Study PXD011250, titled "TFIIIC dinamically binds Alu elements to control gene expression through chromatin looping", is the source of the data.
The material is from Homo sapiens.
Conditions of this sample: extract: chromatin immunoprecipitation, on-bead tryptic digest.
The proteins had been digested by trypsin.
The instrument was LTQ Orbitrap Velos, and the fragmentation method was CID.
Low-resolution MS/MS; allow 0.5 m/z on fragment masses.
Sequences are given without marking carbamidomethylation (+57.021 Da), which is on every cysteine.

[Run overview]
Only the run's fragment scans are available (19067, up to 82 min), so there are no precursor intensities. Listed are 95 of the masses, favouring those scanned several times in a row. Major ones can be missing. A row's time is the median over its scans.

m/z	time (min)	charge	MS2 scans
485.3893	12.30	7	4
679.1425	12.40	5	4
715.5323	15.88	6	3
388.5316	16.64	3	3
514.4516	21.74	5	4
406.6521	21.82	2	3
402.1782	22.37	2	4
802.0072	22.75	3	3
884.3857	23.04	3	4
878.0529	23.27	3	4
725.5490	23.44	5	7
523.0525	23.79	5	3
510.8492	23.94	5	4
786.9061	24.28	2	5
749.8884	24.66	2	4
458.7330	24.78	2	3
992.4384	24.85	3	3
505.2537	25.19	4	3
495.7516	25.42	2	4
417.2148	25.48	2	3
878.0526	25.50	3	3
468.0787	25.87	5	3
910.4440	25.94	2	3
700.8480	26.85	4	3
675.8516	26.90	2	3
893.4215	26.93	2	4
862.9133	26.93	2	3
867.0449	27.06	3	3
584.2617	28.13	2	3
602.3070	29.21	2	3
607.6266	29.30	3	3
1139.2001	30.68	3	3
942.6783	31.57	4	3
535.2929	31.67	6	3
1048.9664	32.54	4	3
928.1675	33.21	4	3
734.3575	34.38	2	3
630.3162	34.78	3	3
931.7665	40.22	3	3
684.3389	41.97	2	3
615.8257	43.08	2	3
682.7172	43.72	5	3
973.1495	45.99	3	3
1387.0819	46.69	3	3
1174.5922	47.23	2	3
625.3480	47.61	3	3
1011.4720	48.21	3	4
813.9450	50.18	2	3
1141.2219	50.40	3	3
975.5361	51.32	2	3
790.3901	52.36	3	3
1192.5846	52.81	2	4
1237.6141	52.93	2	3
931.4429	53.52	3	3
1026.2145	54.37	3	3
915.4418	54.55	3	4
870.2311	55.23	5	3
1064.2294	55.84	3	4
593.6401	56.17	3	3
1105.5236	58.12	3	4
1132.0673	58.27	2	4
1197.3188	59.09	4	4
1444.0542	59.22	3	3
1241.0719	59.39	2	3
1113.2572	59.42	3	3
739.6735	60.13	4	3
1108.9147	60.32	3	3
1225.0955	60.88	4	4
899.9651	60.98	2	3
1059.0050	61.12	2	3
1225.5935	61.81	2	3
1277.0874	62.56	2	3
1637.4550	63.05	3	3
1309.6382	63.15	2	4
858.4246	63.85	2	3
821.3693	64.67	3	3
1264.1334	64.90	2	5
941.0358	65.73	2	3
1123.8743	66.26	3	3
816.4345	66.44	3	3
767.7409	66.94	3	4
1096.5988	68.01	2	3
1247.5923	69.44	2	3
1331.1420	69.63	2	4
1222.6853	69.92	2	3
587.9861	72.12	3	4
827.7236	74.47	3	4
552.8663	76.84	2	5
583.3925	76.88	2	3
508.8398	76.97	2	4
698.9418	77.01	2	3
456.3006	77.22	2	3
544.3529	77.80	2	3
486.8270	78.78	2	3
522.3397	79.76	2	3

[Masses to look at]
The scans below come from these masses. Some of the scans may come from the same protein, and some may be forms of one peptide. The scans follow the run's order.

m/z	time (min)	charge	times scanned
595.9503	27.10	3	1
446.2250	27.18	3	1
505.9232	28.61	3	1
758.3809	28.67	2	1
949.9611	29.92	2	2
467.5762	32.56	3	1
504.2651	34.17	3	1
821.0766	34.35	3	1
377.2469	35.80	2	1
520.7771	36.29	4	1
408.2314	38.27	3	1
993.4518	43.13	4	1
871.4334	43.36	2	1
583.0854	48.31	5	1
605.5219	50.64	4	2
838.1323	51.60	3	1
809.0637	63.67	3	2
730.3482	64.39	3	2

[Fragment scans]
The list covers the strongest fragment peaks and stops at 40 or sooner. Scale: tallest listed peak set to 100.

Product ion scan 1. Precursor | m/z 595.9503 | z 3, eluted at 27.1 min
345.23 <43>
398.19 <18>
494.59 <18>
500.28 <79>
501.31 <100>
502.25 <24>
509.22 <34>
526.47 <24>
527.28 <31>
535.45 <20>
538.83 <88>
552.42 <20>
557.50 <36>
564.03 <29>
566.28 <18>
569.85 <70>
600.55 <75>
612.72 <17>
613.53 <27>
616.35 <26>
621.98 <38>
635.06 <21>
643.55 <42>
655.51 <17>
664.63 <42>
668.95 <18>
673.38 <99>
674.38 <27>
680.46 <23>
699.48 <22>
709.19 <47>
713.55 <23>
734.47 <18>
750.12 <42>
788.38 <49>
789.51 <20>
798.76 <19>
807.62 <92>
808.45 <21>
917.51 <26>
Peptide matches: not identified

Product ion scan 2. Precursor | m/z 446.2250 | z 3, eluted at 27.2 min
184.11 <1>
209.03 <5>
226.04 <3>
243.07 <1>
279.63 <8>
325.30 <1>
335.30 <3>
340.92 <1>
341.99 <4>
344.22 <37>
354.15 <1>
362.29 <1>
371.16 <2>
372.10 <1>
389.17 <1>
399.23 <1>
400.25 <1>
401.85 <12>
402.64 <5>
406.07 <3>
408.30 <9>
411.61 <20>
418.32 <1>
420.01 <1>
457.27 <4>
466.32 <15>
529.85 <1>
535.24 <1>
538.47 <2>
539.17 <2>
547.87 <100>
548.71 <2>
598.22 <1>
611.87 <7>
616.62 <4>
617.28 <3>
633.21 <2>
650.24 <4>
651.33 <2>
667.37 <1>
Peptide matches:
- LEEEGEQ[Deamidated]FVKK | 0.70
Protein: Sterol carrier protein 2 (SCP2, P22307), if the peptide is right
Fragment matches: 279.63 [b5^2+ or y7^3+] | 335.30 [b6-H2O^2+] | 344.22 [a3 or b6^2+] | 547.87 [y9^2+] | 650.24 [y5] | 651.33 [y5 M+1]

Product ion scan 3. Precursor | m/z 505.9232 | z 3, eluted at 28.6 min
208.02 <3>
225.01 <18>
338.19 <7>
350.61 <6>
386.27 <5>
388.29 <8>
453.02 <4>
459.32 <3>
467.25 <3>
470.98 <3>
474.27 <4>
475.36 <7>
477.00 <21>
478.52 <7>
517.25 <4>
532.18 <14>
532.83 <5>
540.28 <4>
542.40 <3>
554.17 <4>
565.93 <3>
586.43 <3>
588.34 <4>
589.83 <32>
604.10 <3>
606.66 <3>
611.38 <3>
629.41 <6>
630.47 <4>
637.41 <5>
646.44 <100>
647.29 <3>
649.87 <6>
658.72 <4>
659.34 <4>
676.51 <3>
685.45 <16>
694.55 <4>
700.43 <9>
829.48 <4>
Peptide matches:
- SHLDSFEASRPAAK | 0.99
Protein: Coiled-coil domain-containing protein 149 (CCDC149, Q6ZUS6)
Fragment matches: 225.01 [b2] | 338.19 [b3] | 386.27 [y4] | 477.00 [y13^3+] | 532.18 [y10^2+] | 540.28 [b5] | 542.40 [y5] | 565.93 [b10^2+] | 589.83 [y11^2+] | 611.38 [y6-H2O] | 629.41 [y6] | 646.44 [y12^2+] | 649.87 [b12^2+] | 659.34 [a6] | 685.45 [b13^2+] | 700.43 [y7] | 829.48 [y8]

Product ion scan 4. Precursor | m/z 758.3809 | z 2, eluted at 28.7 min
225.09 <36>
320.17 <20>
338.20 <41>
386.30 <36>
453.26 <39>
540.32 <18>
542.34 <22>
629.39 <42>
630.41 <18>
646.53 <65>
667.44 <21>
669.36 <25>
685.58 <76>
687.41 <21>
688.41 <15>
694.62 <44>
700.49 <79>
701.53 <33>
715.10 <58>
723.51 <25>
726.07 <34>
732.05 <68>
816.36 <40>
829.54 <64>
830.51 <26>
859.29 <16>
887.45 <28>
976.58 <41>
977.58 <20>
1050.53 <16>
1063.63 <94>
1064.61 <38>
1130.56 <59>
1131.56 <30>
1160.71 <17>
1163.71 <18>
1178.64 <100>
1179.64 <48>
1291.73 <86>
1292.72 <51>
Same neutral mass as scan 3, in a different charge state and at about the same time. Shared peaks include scan 3's b5, b13^2+, y4, y5, y6, y7, y8 and y12^2+.
Peptide matches:
- SHLDSFEASRPAAK | 0.99
Protein: Coiled-coil domain-containing protein 149 (CCDC149, Q6ZUS6)
Fragment matches: 225.09 [b2] | 320.17 [b3-H2O] | 338.20 [b3] | 386.30 [y4] | 453.26 [b4] | 540.32 [b5] | 542.34 [y5] | 629.39 [y6] | 630.41 [y6 M+1] | 646.53 [y12^2+] | 669.36 [b6-H2O] | 685.58 [b13^2+] | 687.41 [b6] | 700.49 [y7] | 701.53 [y7 M+1] | 715.10 [y13^2+] | 816.36 [b7] | 829.54 [y8] | 830.51 [y8 M+1] | 887.45 [b8] | 976.58 [y9] | 977.58 [y9 M+1] | 1063.63 [y10] | 1064.61 [y10 M+1] | 1130.56 [b10] | 1131.56 [b10 M+1] | 1160.71 [y11-H2O] | 1178.64 [y11] | 1179.64 [y11 M+1] | 1291.73 [y12] | 1292.72 [y12 M+1]

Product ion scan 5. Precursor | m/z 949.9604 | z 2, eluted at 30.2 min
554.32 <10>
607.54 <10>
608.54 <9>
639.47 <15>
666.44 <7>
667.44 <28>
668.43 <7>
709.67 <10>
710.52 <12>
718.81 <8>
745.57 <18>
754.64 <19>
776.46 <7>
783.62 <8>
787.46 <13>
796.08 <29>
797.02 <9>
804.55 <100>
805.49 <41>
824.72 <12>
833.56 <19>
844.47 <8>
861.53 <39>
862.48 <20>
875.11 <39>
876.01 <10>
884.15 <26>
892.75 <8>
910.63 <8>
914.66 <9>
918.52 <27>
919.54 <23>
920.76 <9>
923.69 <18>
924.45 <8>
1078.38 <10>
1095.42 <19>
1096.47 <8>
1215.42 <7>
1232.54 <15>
Peptide matches:
- RVLGQLHGGPSSCSATGTN | 0.99
Protein: Protease 1 (P15636, Achromobacter lyticus), a common contaminant
Fragment matches: 554.32 [b5] | 639.47 [a6] | 666.44 [b13-H2O^2+] | 667.44 [b6] | 668.43 [b6 M+1] | 718.81 [b14^2+] | 776.46 [a7] | 787.46 [b7-NH3] | 804.55 [b7] | 805.49 [b7 M+1] | 833.56 [a8] | 844.47 [b8-NH3] | 861.53 [b8] | 862.48 [b8 M+1] | 875.11 [b18-H2O^2+] | 918.52 [b9] | 1078.38 [y12-NH3] | 1095.42 [y12] | 1096.47 [y12 M+1] | 1215.42 [y13-NH3] | 1232.54 [y13]

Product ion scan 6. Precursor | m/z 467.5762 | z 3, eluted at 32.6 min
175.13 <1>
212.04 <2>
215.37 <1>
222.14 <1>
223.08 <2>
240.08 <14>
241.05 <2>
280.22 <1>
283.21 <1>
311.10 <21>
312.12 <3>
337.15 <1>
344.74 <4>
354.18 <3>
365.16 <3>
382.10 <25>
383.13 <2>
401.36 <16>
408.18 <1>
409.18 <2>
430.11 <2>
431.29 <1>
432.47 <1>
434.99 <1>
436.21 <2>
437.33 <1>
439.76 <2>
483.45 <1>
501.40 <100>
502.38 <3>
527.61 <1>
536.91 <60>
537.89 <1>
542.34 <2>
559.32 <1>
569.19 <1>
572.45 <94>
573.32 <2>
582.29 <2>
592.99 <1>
Peptide matches:
- EQAAAELEEVRR | 0.99
Protein: Coiled-coil domain-containing protein 149 (CCDC149, Q6ZUS6)
Fragment matches: 240.08 [b2-H2O] | 311.10 [b3-H2O or y7^3+] | 344.74 [y5^2+] | 382.10 [b4-H2O or y10^3+] | 401.36 [y6^2+] | 430.11 [y3] | 501.40 [y8^2+] | 536.91 [y9^2+] | 572.45 [y10^2+]

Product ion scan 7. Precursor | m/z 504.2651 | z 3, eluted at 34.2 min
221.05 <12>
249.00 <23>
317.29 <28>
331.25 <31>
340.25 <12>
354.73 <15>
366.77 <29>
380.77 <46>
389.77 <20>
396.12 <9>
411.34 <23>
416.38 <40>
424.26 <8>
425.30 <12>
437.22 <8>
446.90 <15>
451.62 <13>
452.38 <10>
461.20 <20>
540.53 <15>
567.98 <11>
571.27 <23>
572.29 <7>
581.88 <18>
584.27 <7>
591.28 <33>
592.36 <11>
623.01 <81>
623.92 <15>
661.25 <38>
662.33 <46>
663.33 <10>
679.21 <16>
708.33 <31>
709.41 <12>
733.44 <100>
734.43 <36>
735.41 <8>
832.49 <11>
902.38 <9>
Peptide matches:
- EHFQHVAAPYIAK | 0.99
Protein: Activity-dependent neuroprotector homeobox protein (ADNP, Q9H2P0)
Fragment matches: 249.00 [b2-H2O] | 331.25 [y3] | 340.25 [b5^2+] | 380.77 [b6-H2O^2+] | 389.77 [b6^2+] | 396.12 [b3-H2O] | 416.38 [b7-H2O^2+ or y8^2+] | 425.30 [b7^2+] | 461.20 [b8^2+ or y12^3+] | 581.88 [b10-H2O^2+] | 591.28 [y5] | 592.36 [y5 M+1] | 623.01 [y11^2+] | 661.25 [b5-H2O] | 662.33 [y6] | 663.33 [y6 M+1] | 679.21 [b5] | 733.44 [y7] | 734.43 [y7 M+1] | 832.49 [y8] | 902.38 [b8-H2O]

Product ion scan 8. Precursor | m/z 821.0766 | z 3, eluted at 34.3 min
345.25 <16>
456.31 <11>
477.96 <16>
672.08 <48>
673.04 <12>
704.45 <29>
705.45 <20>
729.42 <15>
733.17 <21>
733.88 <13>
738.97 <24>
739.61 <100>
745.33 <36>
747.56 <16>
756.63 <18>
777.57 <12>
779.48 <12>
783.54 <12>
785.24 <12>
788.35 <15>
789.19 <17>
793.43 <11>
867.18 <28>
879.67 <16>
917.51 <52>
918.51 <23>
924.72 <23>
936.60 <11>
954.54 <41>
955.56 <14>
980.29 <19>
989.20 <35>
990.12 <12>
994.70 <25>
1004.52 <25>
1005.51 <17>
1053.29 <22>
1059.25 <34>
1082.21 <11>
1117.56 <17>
Peptide matches:
- LDQKEDGSKYETIHLTEEPTK | 0.90
Protein: Activity-dependent neuroprotector homeobox protein (ADNP, Q9H2P0)
Fragment matches: 345.25 [y3] | 456.31 [y4-H2O] | 477.96 [y8^2+] | 704.45 [y6] | 729.42 [b6] | 738.97 [b19^3+] | 745.33 [y19^3+ or b13-H2O^2+] | 783.54 [y20^3+] | 867.18 [y15^2+] | 879.67 [b15^2+] | 924.72 [y16^2+] | 936.60 [y8-H2O] | 954.54 [y8] | 955.56 [y8 M+1] | 989.20 [y17^2+] | 994.70 [b17^2+] | 1053.29 [y18^2+] | 1059.25 [b18^2+]

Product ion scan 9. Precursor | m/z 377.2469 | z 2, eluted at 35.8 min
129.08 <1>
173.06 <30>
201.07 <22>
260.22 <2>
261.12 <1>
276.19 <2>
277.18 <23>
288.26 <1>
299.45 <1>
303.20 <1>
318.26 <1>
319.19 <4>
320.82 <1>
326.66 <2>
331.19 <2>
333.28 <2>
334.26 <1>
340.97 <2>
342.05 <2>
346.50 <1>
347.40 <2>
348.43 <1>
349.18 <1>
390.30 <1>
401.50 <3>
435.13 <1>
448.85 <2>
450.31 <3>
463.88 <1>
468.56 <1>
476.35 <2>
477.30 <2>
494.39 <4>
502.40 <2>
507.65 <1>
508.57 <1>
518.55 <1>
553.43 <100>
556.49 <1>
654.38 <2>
Peptide matches:
- SIPPVLK | 0.30
- SLPPVIK | 0.30
- SLPPVLK | 0.30
Protein: Nuclear pore complex protein Nup205 (NUP205, Q92621) (or a close relative)
Fragment matches, taking the likeliest candidate: 173.06 [a2] | 201.07 [b2] | 260.22 [y2] | 277.18 [y5^2+] | 494.39 [b5] | 553.43 [y5]

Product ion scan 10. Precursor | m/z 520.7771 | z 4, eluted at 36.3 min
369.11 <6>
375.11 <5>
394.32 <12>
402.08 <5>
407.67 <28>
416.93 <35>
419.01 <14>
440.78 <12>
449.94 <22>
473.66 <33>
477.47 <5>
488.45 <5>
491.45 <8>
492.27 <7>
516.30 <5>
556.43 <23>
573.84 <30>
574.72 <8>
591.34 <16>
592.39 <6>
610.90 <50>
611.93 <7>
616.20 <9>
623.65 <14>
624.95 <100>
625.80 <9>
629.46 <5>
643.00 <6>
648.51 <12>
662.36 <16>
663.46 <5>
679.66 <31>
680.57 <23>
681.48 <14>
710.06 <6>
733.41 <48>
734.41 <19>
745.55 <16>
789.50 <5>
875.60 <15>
Compared with scan 7, this peptide measures about 569.31 Da heavier. Shared peaks include scan 7's y5, y6 and y7. Shifted by that mass, divided by the ion's charge: that scan's b5^2+ to 624.95 (b9^2+ here), b7^2+ to 710.06 (b11^2+ here).
Peptide matches:
- HIYREHFQHVAAPYIAK | 0.99
Protein: Activity-dependent neuroprotector homeobox protein (ADNP, Q9H2P0)
Fragment matches: 416.93 [y8^2+] | 419.01 [b6^2+] | 473.66 [b11^3+] | 556.43 [b8^2+ or y14^3+] | 591.34 [y5] | 592.39 [y5 M+1] | 610.90 [y15^3+] | 624.95 [b9^2+] | 648.51 [y16^3+] | 662.36 [y6] | 663.46 [y6 M+1] | 710.06 [b11^2+] | 733.41 [y7] | 734.41 [y7 M+1] | 745.55 [b12^2+] | 875.60 [b14^2+]

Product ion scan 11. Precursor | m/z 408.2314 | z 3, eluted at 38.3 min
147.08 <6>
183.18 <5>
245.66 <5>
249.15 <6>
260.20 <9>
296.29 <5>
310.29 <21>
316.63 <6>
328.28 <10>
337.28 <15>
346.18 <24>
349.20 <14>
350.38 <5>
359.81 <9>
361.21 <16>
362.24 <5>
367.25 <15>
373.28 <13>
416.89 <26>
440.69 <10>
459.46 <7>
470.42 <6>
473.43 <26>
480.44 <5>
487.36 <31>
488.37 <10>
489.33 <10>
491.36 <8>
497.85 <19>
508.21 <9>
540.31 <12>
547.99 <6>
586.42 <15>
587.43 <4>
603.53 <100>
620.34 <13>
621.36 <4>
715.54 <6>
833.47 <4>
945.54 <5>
Peptide matches:
- QLHEEVNLLK | 0.99
Protein: Coiled-coil domain-containing protein 149 (CCDC149, Q6ZUS6)
Fragment matches: 147.08 [y1] | 260.20 [y2] | 310.29 [b5-H2O^2+] | 349.20 [y6-H2O^2+] | 359.81 [b6-H2O^2+ or y9-H2O^3+] | 361.21 [b3-H2O] | 373.28 [y3] | 416.89 [b7-H2O^2+] | 473.43 [b8-H2O^2+] | 487.36 [y4] | 488.37 [y4 M+1] | 491.36 [y8^2+] | 508.21 [b4] | 547.99 [y9^2+] | 586.42 [y5] | 587.43 [y5 M+1] | 715.54 [y6] | 833.47 [b7-NH3] | 945.54 [b8-H2O]

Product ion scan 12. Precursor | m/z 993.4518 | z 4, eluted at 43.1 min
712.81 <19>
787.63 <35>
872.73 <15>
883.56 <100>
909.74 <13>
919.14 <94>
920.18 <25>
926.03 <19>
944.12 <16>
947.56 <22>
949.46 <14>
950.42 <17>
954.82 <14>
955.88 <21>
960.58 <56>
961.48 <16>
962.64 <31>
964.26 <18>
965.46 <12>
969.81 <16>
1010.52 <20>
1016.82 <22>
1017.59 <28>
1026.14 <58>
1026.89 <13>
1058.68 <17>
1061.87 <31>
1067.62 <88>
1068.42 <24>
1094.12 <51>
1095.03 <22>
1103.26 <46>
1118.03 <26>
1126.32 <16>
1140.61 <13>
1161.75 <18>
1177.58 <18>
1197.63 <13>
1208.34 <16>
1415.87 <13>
Peptide matches:
- DGEAQKQEEDESCAAAEALTAPEDAGRPAVNSPANQSR with an M+1 precursor | 0.90
Protein: Coiled-coil domain-containing protein 149 (CCDC149, Q6ZUS6)
Fragment matches: 883.56 [y17^2+] | 919.14 [y18^2+] | 947.56 [y28^3+] | 960.58 [b18^2+] | 969.81 [y19^2+] | 1026.14 [y20^2+] | 1058.68 [b20-H2O^2+] | 1061.87 [y21^2+] | 1067.62 [b20^2+] | 1094.12 [b21-H2O^2+] | 1103.26 [b21^2+] | 1126.32 [y22^2+] | 1140.61 [y11] | 1161.75 [y23^2+] | 1415.87 [b27^2+]

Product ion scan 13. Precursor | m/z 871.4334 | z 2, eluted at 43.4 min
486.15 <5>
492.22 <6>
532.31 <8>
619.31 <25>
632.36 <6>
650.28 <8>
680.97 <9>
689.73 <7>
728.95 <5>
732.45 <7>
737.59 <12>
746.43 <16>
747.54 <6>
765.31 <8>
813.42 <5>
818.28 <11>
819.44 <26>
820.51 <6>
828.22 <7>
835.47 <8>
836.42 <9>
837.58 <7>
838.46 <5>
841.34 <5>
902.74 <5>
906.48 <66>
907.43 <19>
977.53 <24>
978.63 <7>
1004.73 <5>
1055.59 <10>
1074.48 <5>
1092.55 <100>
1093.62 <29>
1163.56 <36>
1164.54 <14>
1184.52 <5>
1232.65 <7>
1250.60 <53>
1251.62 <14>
Peptide matches:
- YSLQSAN[Deamidated]ASSLSSGQLK | 0.99
Protein: Activity-dependent neuroprotector homeobox protein (ADNP, Q9H2P0)
Fragment matches: 492.22 [b4] | 532.31 [y5] | 619.31 [y6] | 632.36 [b6-H2O] | 650.28 [b6] | 680.97 [y14-H2O^2+] | 689.73 [y14^2+] | 732.45 [y7] | 737.59 [y15-H2O^2+] | 746.43 [y15^2+] | 765.31 [b7] | 818.28 [b8-H2O] | 819.44 [y8] | 820.51 [y8 M+1] | 836.42 [b8] | 906.48 [y9] | 907.43 [y9 M+1] | 977.53 [y10] | 978.63 [y10 M+1] | 1074.48 [y11-H2O] | 1092.55 [y11] | 1093.62 [y11 M+1] | 1163.56 [y12] | 1164.54 [y12 M+1] | 1232.65 [y13-H2O] | 1250.60 [y13] | 1251.62 [y13 M+1]

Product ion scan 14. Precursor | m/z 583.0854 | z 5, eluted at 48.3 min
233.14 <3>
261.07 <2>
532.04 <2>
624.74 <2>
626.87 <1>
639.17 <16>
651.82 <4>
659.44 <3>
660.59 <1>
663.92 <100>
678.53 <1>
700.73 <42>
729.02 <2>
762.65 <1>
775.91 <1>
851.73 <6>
Peptide matches:
- IFVGGIKEDTEEHHLRDYFEQ[Deamidated]YGK | 0.20
- IFVGGIKEDTEEHHLRDYFEQYGK with an M+1 precursor | 0.20
- IFVGGIKEDTEEHHLR[Deamidated]DYFEQYGK | 0.05
Protein: Heterogeneous nuclear ribonucleoprotein A1 (HNRNPA1, P09651) (or a close relative), if the peptide is right
Fragment matches, taking the likeliest candidate: 233.14 [a2] | 851.73 [y21^3+]

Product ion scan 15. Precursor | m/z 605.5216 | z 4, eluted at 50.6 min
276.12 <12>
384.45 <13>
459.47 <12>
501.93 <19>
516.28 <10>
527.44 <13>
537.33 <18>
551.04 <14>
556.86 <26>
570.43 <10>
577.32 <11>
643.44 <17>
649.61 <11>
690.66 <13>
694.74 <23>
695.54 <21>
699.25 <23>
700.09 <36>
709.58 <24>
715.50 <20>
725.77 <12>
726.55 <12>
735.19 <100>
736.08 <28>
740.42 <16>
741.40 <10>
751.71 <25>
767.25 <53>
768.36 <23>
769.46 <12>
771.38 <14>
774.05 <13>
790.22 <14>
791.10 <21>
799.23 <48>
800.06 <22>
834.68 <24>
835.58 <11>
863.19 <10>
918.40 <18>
Peptide matches:
- VKHEMDFDAEWLFENHDEK | 0.99
Protein: Activity-dependent neuroprotector homeobox protein (ADNP, Q9H2P0)
Fragment matches: 276.12 [y2] | 501.93 [b8^2+] | 537.33 [b9^2+] | 694.74 [b11^2+] | 709.58 [y11^2+] | 740.42 [b6] | 741.40 [b6 M+1] | 751.71 [b12^2+] | 767.25 [y12^2+] | 771.38 [y6] | 918.40 [y7]

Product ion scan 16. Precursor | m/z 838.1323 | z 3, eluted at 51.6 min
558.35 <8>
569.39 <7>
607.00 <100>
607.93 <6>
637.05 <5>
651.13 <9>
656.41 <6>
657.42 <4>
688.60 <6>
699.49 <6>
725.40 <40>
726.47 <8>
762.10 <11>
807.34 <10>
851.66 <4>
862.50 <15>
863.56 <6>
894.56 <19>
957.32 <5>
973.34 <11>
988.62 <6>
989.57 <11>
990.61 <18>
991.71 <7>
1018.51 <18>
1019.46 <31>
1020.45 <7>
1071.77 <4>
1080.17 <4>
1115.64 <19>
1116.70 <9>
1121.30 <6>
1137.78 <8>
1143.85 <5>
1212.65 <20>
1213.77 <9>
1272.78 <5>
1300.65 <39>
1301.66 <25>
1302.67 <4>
Peptide matches:
- LLQGRPPLDFYPPGVHPSGLVPR | 0.99
Protein: Protein PRRC2A (PRRC2A, P48634)
Fragment matches: 558.35 [y11^2+] | 569.39 [b10^2+] | 607.00 [y12^2+] | 651.13 [b11^2+] | 688.60 [y13^2+] | 699.49 [b12^2+] | 725.40 [y7] | 726.47 [y7 M+1] | 762.10 [y14^2+] | 862.50 [y8] | 863.56 [y8 M+1] | 894.56 [b16^2+] | 973.34 [y18^2+] | 990.61 [b9] | 991.71 [b9 M+1] | 1018.51 [y10] | 1071.77 [b20^2+] | 1115.64 [y11] | 1116.70 [y11 M+1] | 1121.30 [b21^2+] | 1143.85 [y21^2+] | 1212.65 [y12] | 1213.77 [y12 M+1] | 1300.65 [b11] | 1301.66 [b11 M+1]

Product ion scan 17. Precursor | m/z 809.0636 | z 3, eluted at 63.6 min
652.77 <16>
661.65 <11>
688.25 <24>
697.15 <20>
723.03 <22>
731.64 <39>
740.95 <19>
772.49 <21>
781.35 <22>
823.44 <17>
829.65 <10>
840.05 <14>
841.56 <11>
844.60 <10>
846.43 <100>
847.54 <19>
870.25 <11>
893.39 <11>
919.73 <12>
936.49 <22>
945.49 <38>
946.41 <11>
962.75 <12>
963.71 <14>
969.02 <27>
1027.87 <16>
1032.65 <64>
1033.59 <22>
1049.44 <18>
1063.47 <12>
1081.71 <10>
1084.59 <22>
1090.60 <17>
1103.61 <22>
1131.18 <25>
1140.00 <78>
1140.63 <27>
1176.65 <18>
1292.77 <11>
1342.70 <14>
Peptide matches:
- EQIESLEHDLQASVDELQDVK | 0.99
Protein: Coiled-coil domain-containing protein 149 (CCDC149, Q6ZUS6)
Fragment matches: 731.64 [y6 or b13-H2O^2+] | 740.95 [b13^2+] | 846.43 [y7] | 847.54 [y7 M+1] | 945.49 [y8] | 946.41 [y8 M+1] | 963.71 [y17^2+] | 969.02 [b17^2+] | 1032.65 [y9] | 1033.59 [y9 M+1] | 1063.47 [b9-H2O] | 1081.71 [b19-H2O^2+ or b9] | 1084.59 [y19^2+] | 1090.60 [b19^2+] | 1103.61 [y10] | 1131.18 [b20-H2O^2+] | 1140.00 [b20^2+]

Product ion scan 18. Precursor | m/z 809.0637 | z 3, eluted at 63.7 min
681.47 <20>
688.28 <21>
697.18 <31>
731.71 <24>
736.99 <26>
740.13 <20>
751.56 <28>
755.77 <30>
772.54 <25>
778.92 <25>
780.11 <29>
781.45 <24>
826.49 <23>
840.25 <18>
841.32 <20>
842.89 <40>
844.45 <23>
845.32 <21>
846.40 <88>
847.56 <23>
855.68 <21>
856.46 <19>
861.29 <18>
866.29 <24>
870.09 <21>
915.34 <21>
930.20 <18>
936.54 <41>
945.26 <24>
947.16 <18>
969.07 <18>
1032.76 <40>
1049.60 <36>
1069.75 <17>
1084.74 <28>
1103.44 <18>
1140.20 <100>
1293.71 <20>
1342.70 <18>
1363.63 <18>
Same precursor as scan 17 and at about the same time. The peaks in common include scan 17's b17^2+, b20^2+, y7, y9, y10 and y19^2+.
Peptide matches:
- EQIESLEHDLQASVDELQDVK | 0.90
Protein: Coiled-coil domain-containing protein 149 (CCDC149, Q6ZUS6)
Fragment matches: 697.18 [b12^2+] | 781.45 [b14-H2O^2+] | 846.40 [y7] | 847.56 [y7 M+1] | 969.07 [b17^2+] | 1032.76 [y9] | 1084.74 [y19^2+] | 1103.44 [y10] | 1140.20 [b20^2+]

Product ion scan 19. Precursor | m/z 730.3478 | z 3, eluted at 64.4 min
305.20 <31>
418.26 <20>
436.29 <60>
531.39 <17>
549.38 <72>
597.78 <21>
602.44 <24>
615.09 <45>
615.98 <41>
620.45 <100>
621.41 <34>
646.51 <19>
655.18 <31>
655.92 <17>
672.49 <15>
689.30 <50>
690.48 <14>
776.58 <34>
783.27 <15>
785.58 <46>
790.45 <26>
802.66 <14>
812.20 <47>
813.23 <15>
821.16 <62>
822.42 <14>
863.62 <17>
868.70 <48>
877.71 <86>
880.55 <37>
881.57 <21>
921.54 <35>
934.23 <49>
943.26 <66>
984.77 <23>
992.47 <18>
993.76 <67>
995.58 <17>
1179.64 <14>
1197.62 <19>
Peptide matches:
- KADCTITMADSDFLALMTGK | 0.99
Protein: Sterol carrier protein 2 (SCP2, P22307)
Fragment matches: 305.20 [y3] | 418.26 [y4-H2O] | 436.29 [y4] | 531.39 [y5-H2O] | 549.38 [y5] | 597.78 [b11^2+] | 602.44 [y6-H2O] | 620.45 [y6] | 621.41 [y6 M+1] | 646.51 [b12-H2O^2+] | 655.18 [b12^2+] | 689.30 [b6] | 690.48 [b6 M+1] | 776.58 [b14-H2O^2+] | 785.58 [b14^2+] | 790.45 [b7] | 821.16 [b15^2+] | 863.62 [y8-NH3] | 868.70 [b16-H2O^2+] | 877.71 [b16^2+] | 880.55 [y8] | 881.57 [y8 M+1] | 921.54 [b8] | 943.26 [b17^2+] | 984.77 [b18-H2O^2+] | 992.47 [b9] | 993.76 [b18^2+] | 995.58 [y9] | 1179.64 [y11-H2O] | 1197.62 [y11]

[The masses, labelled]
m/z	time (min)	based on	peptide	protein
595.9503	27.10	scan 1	unassigned	-
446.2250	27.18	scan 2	LEEEGEQ[Deamidated]FVKK (uncertain)	SCP2, if the peptide is right
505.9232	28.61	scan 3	SHLDSFEASRPAAK	CCDC149
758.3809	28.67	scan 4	SHLDSFEASRPAAK	CCDC149
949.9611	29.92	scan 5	RVLGQLHGGPSSCSATGTN	Protease 1 (P15636) of Achromobacter lyticus, a contaminant
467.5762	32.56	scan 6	EQAAAELEEVRR	CCDC149
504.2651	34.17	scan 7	EHFQHVAAPYIAK	ADNP
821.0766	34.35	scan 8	LDQKEDGSKYETIHLTEEPTK	ADNP
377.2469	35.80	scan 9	SIPPVLK (I or L uncertain)	NUP205 (or a close relative)
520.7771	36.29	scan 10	HIYREHFQHVAAPYIAK	ADNP
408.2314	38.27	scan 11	QLHEEVNLLK	CCDC149
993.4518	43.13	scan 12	DGEAQKQEEDESCAAAEALTAPEDAGRPAVNSPANQSR with an M+1 precursor	CCDC149
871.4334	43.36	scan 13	YSLQSAN[Deamidated]ASSLSSGQLK	ADNP
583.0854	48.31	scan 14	IFVGGIKEDTEEHHLRDYFEQ[Deamidated]YGK (only a guess)	HNRNPA1 (or a close relative), if the peptide is right
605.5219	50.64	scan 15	VKHEMDFDAEWLFENHDEK	ADNP
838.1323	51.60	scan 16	LLQGRPPLDFYPPGVHPSGLVPR	PRRC2A
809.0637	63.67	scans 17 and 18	EQIESLEHDLQASVDELQDVK	CCDC149
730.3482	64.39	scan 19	KADCTITMADSDFLALMTGK	SCP2

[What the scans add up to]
- Scans 3, 4, 6, 11, 12, 17 and 18: 5 peptides of Coiled-coil domain-containing protein 149 (CCDC149, Q6ZUS6). These scans cover residues 107-127, 174-183, 331-368, 401-412 and 439-452 of its 474 residues.
- Scans 7, 8, 10, 13 and 15: 5 peptides of Activity-dependent neuroprotector homeobox protein (ADNP, Q9H2P0). These scans cover residues 183-199, 392-408, 834-852 and 927-947 of its 1102 residues.